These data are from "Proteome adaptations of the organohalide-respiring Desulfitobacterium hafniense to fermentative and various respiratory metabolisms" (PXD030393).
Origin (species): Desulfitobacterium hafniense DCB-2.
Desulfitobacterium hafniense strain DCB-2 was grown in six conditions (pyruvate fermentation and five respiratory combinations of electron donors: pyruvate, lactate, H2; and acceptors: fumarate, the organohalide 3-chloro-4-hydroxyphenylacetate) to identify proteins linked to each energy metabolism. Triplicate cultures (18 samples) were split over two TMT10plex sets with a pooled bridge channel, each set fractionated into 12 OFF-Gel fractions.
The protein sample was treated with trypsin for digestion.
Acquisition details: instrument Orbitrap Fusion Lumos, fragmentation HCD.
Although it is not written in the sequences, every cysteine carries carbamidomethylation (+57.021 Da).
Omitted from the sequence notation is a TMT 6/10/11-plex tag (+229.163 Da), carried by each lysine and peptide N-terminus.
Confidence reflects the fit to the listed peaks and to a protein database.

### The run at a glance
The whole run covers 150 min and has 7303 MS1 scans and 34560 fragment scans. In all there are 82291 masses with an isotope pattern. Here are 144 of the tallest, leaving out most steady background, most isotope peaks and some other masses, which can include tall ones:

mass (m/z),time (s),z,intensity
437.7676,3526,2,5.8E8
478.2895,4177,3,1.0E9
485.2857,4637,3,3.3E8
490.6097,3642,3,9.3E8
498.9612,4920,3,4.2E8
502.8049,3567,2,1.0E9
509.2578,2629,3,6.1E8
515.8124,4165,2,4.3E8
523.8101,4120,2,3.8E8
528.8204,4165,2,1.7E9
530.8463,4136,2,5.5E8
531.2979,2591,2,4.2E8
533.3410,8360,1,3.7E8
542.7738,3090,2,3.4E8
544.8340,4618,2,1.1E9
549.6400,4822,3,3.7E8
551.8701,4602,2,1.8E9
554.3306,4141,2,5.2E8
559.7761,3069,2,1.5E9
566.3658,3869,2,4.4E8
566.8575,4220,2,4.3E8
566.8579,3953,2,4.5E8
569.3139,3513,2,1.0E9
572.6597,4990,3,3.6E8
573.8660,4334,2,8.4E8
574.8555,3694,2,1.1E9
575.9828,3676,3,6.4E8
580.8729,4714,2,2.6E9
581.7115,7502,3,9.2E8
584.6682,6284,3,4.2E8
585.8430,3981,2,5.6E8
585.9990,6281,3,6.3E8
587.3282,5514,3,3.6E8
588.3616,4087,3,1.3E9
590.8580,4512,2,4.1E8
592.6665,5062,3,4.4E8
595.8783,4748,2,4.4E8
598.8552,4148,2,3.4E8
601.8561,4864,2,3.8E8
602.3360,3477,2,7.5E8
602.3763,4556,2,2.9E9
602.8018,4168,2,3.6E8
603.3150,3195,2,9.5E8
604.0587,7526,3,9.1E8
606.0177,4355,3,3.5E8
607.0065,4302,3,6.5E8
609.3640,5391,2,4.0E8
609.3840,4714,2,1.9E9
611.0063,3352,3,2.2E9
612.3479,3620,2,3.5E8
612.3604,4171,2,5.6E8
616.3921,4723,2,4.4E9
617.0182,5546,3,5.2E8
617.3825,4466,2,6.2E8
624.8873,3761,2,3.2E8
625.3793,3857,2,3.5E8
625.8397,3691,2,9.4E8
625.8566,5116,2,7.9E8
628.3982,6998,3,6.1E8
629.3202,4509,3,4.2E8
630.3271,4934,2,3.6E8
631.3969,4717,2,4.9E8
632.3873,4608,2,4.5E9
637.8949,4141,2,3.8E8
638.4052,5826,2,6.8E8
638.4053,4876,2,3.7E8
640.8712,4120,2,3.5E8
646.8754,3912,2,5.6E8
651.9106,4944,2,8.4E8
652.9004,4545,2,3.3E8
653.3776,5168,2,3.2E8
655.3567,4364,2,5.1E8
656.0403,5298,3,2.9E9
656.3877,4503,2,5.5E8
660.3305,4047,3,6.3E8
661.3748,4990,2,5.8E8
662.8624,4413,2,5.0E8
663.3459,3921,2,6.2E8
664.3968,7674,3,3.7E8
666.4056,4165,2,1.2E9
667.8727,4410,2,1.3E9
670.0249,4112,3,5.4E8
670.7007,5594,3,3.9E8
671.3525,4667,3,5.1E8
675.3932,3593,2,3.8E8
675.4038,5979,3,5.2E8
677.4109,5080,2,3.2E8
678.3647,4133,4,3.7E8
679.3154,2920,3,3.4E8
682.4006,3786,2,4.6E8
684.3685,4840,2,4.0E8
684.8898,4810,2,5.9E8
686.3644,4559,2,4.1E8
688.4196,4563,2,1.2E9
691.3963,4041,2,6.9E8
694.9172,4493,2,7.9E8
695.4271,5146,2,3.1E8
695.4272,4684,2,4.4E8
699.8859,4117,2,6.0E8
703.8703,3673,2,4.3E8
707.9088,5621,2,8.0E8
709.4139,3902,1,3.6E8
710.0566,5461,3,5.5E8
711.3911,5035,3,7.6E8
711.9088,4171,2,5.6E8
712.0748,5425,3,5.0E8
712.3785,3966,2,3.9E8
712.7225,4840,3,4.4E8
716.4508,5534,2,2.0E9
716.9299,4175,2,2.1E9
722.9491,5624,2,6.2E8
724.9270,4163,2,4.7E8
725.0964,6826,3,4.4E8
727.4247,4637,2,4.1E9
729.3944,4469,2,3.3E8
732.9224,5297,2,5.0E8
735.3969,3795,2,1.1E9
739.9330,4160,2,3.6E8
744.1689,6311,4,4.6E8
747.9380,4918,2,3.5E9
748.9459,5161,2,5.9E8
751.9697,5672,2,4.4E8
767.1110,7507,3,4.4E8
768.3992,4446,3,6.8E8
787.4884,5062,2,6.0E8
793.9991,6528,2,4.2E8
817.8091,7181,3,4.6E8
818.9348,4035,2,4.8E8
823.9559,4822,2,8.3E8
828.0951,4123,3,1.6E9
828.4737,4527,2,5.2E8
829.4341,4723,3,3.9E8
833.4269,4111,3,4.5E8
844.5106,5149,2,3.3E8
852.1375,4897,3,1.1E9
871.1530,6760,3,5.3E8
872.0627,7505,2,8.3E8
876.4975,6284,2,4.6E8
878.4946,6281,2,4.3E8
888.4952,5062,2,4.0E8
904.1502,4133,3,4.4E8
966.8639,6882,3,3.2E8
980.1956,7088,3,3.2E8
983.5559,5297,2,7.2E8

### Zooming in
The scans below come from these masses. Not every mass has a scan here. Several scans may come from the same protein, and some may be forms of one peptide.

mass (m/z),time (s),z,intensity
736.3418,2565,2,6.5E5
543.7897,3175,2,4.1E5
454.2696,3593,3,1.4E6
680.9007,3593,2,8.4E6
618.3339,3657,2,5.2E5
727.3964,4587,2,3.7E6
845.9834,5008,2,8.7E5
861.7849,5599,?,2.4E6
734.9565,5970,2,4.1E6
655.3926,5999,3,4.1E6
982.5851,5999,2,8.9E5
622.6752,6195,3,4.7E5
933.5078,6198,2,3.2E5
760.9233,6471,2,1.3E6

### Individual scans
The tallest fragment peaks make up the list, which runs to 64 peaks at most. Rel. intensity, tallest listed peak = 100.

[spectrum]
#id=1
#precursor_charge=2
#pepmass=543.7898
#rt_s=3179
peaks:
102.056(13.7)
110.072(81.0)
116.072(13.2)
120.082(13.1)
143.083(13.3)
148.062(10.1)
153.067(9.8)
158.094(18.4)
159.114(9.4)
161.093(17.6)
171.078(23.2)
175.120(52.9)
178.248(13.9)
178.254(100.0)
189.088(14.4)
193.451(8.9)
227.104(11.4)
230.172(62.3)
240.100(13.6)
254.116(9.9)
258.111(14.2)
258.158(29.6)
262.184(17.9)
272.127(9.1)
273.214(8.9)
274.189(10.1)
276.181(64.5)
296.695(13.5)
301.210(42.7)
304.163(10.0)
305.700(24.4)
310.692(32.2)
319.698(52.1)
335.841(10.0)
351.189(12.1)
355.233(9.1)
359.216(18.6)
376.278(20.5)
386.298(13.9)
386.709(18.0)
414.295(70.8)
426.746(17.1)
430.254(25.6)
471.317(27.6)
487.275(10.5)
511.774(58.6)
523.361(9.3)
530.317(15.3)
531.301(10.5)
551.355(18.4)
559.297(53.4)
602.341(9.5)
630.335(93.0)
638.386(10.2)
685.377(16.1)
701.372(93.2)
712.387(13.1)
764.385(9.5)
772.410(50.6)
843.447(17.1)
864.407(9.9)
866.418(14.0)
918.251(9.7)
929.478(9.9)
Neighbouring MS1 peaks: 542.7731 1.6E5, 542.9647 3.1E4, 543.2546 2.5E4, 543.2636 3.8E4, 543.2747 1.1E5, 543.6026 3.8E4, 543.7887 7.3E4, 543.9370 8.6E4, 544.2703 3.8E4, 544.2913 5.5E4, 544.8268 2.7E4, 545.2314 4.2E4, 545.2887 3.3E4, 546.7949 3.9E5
Top hit: AIHSVDSE
Confidence in the match: low, 60%
Other contenders: another sequence or form (low, 40%)
Source protein: RNA-directed DNA polymerase (Dhaf_1533, B8FP60), if the peptide is right
Assignments: 102.056: immonium E, 110.072: immonium H, 148.062: y1, 230.172: whole tag, 273.214: a1, 301.210: b1, 310.692: b4-H2O++, 319.698: b4++, 386.298: a2, 414.295: b2, 426.746: b6++, 523.361: a3, 551.355: b3, 638.386: b4

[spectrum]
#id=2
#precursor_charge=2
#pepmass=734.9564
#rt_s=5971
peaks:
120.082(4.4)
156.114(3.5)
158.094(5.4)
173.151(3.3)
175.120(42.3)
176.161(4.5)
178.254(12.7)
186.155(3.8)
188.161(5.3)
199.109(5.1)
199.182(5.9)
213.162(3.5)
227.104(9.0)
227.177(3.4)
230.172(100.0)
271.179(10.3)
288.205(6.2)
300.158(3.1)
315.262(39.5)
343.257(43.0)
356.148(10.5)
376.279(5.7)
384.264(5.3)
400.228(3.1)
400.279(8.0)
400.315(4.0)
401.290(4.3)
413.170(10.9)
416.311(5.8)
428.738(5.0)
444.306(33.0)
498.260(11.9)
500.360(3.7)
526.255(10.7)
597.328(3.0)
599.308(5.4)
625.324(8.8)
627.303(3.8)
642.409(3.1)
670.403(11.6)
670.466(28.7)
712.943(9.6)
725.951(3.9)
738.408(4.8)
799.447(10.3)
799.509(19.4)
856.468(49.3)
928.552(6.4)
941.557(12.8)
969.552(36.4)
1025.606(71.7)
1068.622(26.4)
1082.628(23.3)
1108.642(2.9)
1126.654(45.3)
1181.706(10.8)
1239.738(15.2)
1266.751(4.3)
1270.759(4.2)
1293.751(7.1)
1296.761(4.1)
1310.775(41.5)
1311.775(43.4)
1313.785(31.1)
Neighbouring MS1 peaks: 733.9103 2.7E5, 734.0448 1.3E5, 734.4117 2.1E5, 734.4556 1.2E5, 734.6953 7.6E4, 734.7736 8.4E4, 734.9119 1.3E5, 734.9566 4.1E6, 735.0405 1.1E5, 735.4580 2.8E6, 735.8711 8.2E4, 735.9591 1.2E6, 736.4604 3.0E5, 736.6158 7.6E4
Top hit: ITPEEGIVLIR
Confidence in the match: high, 99%
Source protein: PHP domain protein (Dhaf_3099, B8G061)
Assignments: 158.094: y1-NH3, 175.120: y1, 199.109: int(TP), 199.182: int(LI-CO), 213.162: int(IV), 227.104: int(PE), 227.177: int(LI), 230.172: whole tag, 271.179: y2-NH3, 288.205: y2, 300.158: int(EGI), 315.262: a1, 343.257: b1, 356.148: int(PEE), 384.264: y3-NH3, 401.290: y3, 413.170: int(PEEG), 416.311: a2, 444.306: b2, 500.360: y4, 526.255: int(PEEGI), 625.324: int(PEEGIV), 642.409: a4, 670.403: b4, 670.466: y6, 725.951: p-H2O++, 799.447: b5, 799.509: y7, 856.468: b6, 928.552: y8, 941.557: a7, 969.552: b7, 1025.606: y9, 1068.622: b8, 1108.642: y10-H2O, 1126.654: y10, 1181.706: b9

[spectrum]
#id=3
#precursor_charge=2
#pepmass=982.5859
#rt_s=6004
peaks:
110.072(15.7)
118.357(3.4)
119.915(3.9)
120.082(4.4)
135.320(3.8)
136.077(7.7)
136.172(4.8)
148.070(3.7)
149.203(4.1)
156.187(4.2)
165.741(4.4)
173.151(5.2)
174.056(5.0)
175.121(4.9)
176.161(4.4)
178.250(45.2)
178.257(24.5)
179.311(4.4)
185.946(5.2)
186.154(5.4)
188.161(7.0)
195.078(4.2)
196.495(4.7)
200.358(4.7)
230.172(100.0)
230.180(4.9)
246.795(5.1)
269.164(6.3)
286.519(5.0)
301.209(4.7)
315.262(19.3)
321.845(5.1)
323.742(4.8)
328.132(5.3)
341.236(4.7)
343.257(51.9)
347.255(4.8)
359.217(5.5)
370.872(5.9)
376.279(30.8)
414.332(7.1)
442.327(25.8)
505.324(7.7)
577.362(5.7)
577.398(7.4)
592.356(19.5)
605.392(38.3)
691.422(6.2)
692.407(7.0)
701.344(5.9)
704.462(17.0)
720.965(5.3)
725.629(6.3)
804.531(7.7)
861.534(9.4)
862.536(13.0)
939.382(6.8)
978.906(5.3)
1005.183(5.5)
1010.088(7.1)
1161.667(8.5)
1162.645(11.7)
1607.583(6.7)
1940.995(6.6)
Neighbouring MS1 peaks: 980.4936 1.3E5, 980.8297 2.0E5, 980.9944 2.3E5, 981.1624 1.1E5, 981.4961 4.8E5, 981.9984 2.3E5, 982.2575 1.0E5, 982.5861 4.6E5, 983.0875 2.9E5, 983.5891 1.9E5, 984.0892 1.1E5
Top hit: LVYVVGQDGIVSEK
Confidence in the match: high, 99%
Source protein: Efflux transporter, RND family, MFP subunit (Dhaf_1550, B8FP75)
Assignments: 136.077: immonium Y, 230.172: whole tag, 315.262: a1, 343.257: b1, 376.279: y1, 414.332: a2, 442.327: b2, 505.324: y2, 577.398: a3, 592.356: y3, 605.392: b3, 691.422: y4, 704.462: b4, 861.534: y6

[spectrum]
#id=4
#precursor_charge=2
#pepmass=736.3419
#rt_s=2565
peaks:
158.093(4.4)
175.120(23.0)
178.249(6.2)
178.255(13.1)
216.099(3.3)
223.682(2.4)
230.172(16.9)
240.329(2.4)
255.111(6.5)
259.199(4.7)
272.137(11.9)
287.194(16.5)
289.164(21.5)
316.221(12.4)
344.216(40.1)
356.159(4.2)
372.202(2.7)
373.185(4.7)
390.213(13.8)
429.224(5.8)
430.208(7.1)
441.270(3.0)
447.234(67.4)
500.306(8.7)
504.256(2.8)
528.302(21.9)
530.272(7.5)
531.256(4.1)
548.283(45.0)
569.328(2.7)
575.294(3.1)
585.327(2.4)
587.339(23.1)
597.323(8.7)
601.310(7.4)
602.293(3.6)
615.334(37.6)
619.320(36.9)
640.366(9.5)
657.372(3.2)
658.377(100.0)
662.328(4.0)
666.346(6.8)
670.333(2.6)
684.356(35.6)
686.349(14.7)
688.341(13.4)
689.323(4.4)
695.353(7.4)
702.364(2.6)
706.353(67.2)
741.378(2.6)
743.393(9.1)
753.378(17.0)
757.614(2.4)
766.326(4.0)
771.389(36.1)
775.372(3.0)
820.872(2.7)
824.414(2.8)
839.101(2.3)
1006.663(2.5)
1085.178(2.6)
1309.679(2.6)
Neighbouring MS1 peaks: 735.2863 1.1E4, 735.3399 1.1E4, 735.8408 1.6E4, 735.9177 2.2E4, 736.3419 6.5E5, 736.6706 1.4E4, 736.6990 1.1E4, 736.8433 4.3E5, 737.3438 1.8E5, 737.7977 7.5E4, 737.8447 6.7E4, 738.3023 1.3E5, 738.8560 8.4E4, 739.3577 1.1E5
Top hit: unassigned

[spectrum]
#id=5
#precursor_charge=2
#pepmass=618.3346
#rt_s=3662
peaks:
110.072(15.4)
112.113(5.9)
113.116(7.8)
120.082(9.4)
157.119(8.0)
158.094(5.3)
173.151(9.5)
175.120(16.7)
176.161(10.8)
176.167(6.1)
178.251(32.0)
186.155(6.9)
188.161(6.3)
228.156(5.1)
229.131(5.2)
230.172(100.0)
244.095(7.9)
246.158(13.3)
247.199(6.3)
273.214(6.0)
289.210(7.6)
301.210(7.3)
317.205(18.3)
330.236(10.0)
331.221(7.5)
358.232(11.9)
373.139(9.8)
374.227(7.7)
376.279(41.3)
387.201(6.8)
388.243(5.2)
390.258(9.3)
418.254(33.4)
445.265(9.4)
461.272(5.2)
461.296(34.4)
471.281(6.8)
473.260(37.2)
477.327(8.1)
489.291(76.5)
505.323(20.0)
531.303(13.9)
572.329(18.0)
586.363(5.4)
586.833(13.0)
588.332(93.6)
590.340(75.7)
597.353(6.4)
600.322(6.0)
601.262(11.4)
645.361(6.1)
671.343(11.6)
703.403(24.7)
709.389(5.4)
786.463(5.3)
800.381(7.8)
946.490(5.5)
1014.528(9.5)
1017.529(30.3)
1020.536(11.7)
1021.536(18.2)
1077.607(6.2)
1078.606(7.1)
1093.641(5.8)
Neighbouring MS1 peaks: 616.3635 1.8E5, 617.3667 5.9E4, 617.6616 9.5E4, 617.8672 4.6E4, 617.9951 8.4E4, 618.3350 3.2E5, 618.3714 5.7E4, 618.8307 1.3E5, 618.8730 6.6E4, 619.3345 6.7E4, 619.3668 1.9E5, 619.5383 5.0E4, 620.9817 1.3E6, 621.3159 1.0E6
Top hit: not identified

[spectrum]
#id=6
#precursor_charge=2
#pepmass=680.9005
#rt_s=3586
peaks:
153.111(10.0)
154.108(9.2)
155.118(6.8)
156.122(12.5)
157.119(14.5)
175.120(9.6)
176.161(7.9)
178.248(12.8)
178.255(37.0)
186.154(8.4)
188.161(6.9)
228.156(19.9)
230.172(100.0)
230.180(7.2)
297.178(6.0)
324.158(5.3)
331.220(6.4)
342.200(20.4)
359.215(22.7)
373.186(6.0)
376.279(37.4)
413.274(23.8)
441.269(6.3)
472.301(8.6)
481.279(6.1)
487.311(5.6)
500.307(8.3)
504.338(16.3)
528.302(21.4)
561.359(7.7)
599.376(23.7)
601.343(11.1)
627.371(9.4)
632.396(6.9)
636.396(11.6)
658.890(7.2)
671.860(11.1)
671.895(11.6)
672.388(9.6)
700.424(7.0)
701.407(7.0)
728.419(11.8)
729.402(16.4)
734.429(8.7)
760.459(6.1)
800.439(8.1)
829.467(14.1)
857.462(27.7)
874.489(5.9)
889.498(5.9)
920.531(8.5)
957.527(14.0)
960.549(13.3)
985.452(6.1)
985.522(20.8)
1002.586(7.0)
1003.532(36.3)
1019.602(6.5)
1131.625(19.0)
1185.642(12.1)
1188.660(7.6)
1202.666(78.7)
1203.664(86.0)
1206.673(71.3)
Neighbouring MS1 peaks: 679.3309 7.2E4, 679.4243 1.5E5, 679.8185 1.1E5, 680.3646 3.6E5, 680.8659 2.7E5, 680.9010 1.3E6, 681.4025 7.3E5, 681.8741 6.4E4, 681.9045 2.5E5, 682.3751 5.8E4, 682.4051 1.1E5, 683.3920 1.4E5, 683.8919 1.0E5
Top hit: ELEQAGQK
Confidence in the match: high, 99%
Source protein: Efflux transporter, RND family, MFP subunit (Dhaf_1550, B8FP75)
Assignments: 230.172: whole tag, 331.220: a1, 359.215: b1, 376.279: y1, 472.301: b2, 487.311: y2-NH3, 504.338: y2, 561.359: y3, 601.343: b3, 632.396: y4, 671.895: p-H2O++, 672.388: p-NH3++, 701.407: a4, 729.402: b4, 760.459: y5, 800.439: b5, 829.467: a6, 857.462: b6, 889.498: y6, 957.527: a7, 985.522: b7, 1002.586: y7

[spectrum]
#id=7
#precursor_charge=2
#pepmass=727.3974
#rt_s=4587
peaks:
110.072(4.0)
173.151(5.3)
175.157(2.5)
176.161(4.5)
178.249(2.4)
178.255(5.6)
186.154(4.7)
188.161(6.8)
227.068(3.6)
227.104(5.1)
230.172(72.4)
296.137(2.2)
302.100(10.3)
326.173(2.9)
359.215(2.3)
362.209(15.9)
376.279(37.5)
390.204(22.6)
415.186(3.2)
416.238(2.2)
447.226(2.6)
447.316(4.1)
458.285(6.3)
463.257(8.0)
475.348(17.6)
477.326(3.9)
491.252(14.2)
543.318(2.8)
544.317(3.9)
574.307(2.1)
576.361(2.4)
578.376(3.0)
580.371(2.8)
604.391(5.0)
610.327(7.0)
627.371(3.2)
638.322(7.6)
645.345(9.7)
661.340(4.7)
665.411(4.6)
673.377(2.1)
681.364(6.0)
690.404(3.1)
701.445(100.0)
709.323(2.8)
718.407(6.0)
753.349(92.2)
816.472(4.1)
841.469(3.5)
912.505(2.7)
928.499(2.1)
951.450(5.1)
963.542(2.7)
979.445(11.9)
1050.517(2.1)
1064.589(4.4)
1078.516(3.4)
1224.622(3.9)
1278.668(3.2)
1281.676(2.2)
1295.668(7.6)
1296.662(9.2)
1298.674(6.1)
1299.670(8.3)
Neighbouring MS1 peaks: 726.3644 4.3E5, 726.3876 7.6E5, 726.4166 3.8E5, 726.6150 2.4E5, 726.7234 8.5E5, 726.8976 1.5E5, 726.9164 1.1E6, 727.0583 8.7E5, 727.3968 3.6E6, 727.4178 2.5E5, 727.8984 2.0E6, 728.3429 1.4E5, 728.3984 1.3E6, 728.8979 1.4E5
Top hit: no confident match

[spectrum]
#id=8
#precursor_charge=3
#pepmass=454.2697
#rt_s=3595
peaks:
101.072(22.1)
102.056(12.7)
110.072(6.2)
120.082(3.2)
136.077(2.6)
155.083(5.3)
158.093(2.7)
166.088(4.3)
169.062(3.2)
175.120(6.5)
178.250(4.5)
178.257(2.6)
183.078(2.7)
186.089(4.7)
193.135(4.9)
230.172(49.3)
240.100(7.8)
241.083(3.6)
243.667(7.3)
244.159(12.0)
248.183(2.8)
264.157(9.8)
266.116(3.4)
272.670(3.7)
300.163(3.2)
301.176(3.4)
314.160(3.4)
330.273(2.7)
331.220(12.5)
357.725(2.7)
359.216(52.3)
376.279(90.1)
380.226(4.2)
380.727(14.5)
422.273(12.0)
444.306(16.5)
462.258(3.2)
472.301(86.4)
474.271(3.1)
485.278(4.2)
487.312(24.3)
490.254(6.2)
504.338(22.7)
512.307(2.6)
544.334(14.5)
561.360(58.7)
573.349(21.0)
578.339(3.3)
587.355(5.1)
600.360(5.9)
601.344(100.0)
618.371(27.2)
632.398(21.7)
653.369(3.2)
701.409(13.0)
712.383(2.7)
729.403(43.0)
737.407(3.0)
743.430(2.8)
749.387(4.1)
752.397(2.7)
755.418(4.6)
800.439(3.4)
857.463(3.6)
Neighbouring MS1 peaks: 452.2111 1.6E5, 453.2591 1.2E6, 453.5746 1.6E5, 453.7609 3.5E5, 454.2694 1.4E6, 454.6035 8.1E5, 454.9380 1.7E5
Same neutral mass as scan 6, in a different charge state and at about the same time. The peaks in common include scan 6's b3, b4, b5, b6, y1, y2, y3 and y4.
Top hit: ELEQAGQK
Confidence in the match: high, 99%
Source protein: Efflux transporter, RND family, MFP subunit (Dhaf_1550, B8FP75)
Assignments: 101.072: immonium Q, 102.056: immonium E, 158.093: int(GQ-CO), 186.089: int(GQ), 230.172: whole tag, 244.159: y2-NH3++, 272.670: y3-NH3++, 331.220: a1, 359.216: b1, 376.279: y1, 444.306: a2, 472.301: b2, 487.312: y2-NH3, 504.338: y2, 544.334: y3-NH3, 561.360: y3, 573.349: a3, 601.344: b3, 632.398: y4, 701.409: a4, 712.383: b4-NH3, 729.403: b4, 743.430: y5-NH3, 800.439: b5, 857.463: b6

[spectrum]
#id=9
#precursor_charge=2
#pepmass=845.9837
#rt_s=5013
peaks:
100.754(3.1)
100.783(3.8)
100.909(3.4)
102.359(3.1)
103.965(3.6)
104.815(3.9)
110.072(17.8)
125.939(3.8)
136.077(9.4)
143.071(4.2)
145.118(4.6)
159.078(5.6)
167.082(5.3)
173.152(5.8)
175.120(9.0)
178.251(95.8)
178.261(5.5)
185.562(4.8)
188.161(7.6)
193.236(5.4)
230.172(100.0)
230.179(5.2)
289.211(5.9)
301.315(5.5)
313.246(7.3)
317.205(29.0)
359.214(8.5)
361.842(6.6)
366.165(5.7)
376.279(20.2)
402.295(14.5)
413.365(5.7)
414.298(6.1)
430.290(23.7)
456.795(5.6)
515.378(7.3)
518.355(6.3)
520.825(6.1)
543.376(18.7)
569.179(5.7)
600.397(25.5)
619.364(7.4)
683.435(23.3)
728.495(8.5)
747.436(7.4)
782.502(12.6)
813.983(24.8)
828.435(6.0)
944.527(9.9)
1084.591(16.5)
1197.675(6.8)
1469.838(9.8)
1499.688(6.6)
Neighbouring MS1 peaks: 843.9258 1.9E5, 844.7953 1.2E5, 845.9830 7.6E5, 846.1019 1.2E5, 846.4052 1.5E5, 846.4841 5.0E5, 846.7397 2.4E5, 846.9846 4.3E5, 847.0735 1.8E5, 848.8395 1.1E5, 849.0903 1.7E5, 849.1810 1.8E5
Top hit: SILGM[+15.9949]VPEENK
Confidence in the match: fairly high, 85%
Other contenders: another sequence or form (very low, 15%)
Source protein: Nitrogen regulatory protein P-II (Dhaf_1787, B8FQE3)
Assignments: 230.172: whole tag, 289.211: a1, 317.205: b1, 376.279: y1, 402.295: a2, 430.290: b2, 515.378: a3, 543.376: b3, 600.397: b4, 619.364: y3, 683.435: b5-CH4SO, 747.436: b5, 782.502: b6-CH4SO, 813.983: p-CH4SO++, 828.435: y5-NH3, 944.527: y6, 1084.591: y8-CH4SO, 1197.675: y9-CH4SO

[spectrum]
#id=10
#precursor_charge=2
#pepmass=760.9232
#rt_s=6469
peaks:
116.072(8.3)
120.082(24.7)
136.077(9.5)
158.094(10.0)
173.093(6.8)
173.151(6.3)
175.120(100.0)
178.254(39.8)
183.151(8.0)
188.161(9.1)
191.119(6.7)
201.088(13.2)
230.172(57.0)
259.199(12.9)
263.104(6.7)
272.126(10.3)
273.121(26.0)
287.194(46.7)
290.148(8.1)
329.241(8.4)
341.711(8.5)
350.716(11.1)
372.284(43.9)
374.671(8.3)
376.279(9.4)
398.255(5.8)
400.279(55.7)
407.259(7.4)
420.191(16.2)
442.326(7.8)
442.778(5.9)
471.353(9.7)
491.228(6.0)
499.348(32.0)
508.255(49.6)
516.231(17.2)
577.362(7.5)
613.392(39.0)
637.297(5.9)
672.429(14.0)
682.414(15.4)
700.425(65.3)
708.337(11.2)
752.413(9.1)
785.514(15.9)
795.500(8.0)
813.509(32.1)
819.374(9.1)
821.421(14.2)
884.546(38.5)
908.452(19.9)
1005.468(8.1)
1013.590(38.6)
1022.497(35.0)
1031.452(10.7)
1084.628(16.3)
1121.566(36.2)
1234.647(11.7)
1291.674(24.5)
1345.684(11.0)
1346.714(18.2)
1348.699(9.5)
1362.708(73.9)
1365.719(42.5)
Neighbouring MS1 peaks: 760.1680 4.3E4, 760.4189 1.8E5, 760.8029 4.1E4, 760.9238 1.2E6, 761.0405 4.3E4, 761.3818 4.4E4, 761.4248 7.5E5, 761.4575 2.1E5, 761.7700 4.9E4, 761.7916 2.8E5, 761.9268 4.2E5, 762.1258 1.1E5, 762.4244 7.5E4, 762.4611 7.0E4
Top hit: GIVNSIAEAFDR
Confidence in the match: high, 99%
Source protein: PHP domain protein (Dhaf_3099, B8G061)
Assignments: 120.082: immonium F, 158.094: y1-NH3, 173.093: int(AE-CO), 175.120: y1, 201.088: int(AE), 230.172: whole tag, 259.199: a1, 263.104: int(FD), 272.126: int(AEA), 273.121: y2-NH3, 287.194: b1, 290.148: y2, 372.284: a2, 400.279: b2, 420.191: y3-NH3, 471.353: a3, 491.228: y4-NH3, 499.348: b3, 508.255: y4, 613.392: b4, 637.297: y5, 672.429: a5, 682.414: b5-H2O, 700.425: b5, 708.337: y6, 752.413: p-NH3++, 785.514: a6, 795.500: b6-H2O, 813.509: b6, 821.421: y7, 884.546: b7, 908.452: y8, 1005.468: y9-NH3, 1013.590: b8, 1022.497: y9, 1084.628: b9, 1121.566: y10, 1234.647: y11, 1346.714: b11

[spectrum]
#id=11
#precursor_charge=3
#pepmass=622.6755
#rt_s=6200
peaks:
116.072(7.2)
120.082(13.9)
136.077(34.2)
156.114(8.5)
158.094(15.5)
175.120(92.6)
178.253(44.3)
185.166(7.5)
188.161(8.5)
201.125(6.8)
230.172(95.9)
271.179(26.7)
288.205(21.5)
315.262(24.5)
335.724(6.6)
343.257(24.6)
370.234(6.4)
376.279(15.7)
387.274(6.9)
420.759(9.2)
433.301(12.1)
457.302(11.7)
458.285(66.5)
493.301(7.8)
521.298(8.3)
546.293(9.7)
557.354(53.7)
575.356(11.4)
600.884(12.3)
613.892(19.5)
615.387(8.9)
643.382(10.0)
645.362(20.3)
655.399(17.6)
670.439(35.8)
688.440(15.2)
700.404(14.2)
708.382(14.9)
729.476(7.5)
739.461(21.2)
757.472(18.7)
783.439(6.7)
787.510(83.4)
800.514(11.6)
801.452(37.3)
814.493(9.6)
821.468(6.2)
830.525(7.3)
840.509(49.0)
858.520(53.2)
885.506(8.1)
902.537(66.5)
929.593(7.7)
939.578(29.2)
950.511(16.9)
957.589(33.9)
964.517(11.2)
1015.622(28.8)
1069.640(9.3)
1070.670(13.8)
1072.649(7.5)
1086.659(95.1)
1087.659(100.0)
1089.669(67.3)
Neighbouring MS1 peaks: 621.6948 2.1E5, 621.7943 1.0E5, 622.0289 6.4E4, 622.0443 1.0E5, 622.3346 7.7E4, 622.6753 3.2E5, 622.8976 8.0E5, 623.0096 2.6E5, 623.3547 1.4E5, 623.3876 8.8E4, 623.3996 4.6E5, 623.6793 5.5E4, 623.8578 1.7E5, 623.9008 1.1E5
Top hit: LGGWGTTYGVVEEIR
Confidence in the match: high, 99%
Source protein: PHP domain protein (Dhaf_3099, B8G061)
Assignments: 136.077: immonium Y, 158.094: y1-NH3, 175.120: y1, 230.172: whole tag, 271.179: y2-NH3, 288.205: y2, 315.262: a1, 343.257: b1, 457.302: b3, 546.293: y4, 615.387: a4, 643.382: b4, 645.362: y5, 700.404: b5, 783.439: b6-H2O, 801.452: b6, 964.517: y8
Further peaks fit a co-eluting peptide: IDVISTVIR, 2+, precursor 622.90. Ions: 387.274: y3, 458.285: b2, 557.354: b3, 575.356: y5, 670.439: b4, 688.440: y6, 757.472: b5, 787.510: y7, 858.520: b6, 902.537: y8, 957.589: b7, 1070.670: b8

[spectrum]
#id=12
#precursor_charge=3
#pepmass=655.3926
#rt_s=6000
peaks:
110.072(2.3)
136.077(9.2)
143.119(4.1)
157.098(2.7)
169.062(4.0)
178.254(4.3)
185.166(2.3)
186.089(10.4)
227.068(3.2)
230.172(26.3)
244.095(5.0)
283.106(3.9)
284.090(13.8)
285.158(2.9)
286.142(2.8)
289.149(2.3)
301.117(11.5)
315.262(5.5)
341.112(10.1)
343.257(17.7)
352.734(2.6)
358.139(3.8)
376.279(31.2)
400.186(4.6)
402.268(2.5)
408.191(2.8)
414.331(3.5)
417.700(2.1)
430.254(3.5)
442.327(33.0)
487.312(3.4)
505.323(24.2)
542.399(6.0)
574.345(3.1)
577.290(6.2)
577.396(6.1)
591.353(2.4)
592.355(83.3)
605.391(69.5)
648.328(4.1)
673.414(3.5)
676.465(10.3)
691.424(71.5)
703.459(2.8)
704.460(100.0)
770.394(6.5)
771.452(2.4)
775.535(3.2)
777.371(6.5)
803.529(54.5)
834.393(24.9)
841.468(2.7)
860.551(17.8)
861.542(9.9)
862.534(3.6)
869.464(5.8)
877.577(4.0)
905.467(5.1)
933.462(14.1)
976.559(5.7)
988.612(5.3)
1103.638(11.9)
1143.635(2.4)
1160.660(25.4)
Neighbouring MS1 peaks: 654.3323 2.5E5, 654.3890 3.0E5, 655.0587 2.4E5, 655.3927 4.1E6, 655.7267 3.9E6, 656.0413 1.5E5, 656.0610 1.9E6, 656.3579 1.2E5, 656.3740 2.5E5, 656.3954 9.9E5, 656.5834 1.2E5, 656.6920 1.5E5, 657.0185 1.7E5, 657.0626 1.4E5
The same neutral mass as scan 3, in a different charge state and at about the same time. Recurring here: scan 3's b1, b2, b3, b4, y1, y2, y3 and y4.
Top hit: LVYVVGQDGIVSEK
Confidence in the match: high, 99%
Source protein: Efflux transporter, RND family, MFP subunit (Dhaf_1550, B8FP75)
Assignments: 136.077: immonium Y, 157.098: int(VG), 186.089: int(GQ), 230.172: whole tag, 244.095: int(QD), 285.158: int(VGQ), 286.142: int(DGI), 301.117: int(GQD), 315.262: a1, 343.257: b1, 358.139: int(GQDG), 376.279: y1, 400.186: int(VGQD), 414.331: a2, 442.327: b2, 487.312: y2-H2O, 505.323: y2, 574.345: y3-H2O, 577.396: a3, 592.355: y3, 605.391: b3, 673.414: y4-H2O, 676.465: a4, 691.424: y4, 704.460: b4, 775.535: a5, 803.529: b5, 860.551: b6, 976.559: y7, 988.612: b7, 1103.638: b8, 1143.635: b9-NH3, 1160.660: b9

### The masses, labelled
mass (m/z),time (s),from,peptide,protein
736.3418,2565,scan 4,not assigned,-
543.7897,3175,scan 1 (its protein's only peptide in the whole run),AIHSVDSE (uncertain),"RNA-directed DNA polymerase (B8FP60), if the peptide is right (rests on one peptide)"
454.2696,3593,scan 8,ELEQAGQK,"Efflux transporter, RND family, MFP subunit (B8FP75)"
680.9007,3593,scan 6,ELEQAGQK,"Efflux transporter, RND family, MFP subunit (B8FP75)"
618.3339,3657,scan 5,not assigned,-
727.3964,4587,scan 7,not assigned,-
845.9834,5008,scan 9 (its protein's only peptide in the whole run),SILGM[+15.9949]VPEENK,Nitrogen regulatory protein P-II (B8FQE3) (rests on one peptide)
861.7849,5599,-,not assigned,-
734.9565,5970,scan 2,ITPEEGIVLIR,PHP domain protein (B8G061)
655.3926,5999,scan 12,LVYVVGQDGIVSEK,"Efflux transporter, RND family, MFP subunit (B8FP75)"
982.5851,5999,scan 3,LVYVVGQDGIVSEK,"Efflux transporter, RND family, MFP subunit (B8FP75)"
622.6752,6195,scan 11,LGGWGTTYGVVEEIR,PHP domain protein (B8G061)
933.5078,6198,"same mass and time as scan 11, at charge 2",LGGWGTTYGVVEEIR,PHP domain protein (B8G061)
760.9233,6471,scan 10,GIVNSIAEAFDR,PHP domain protein (B8G061)

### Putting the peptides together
- Scans 2, 10 and 11: 3 peptides of PHP domain protein (Dhaf_3099, B8G061). These scans cover residues 151-162, 177-187 and 261-275 of its 286 residues.
- Scans 3, 6, 8 and 12: 2 peptides of Efflux transporter, RND family, MFP subunit (Dhaf_1550, B8FP75). These scans cover residues 167-174 and 355-368 of its 413 residues.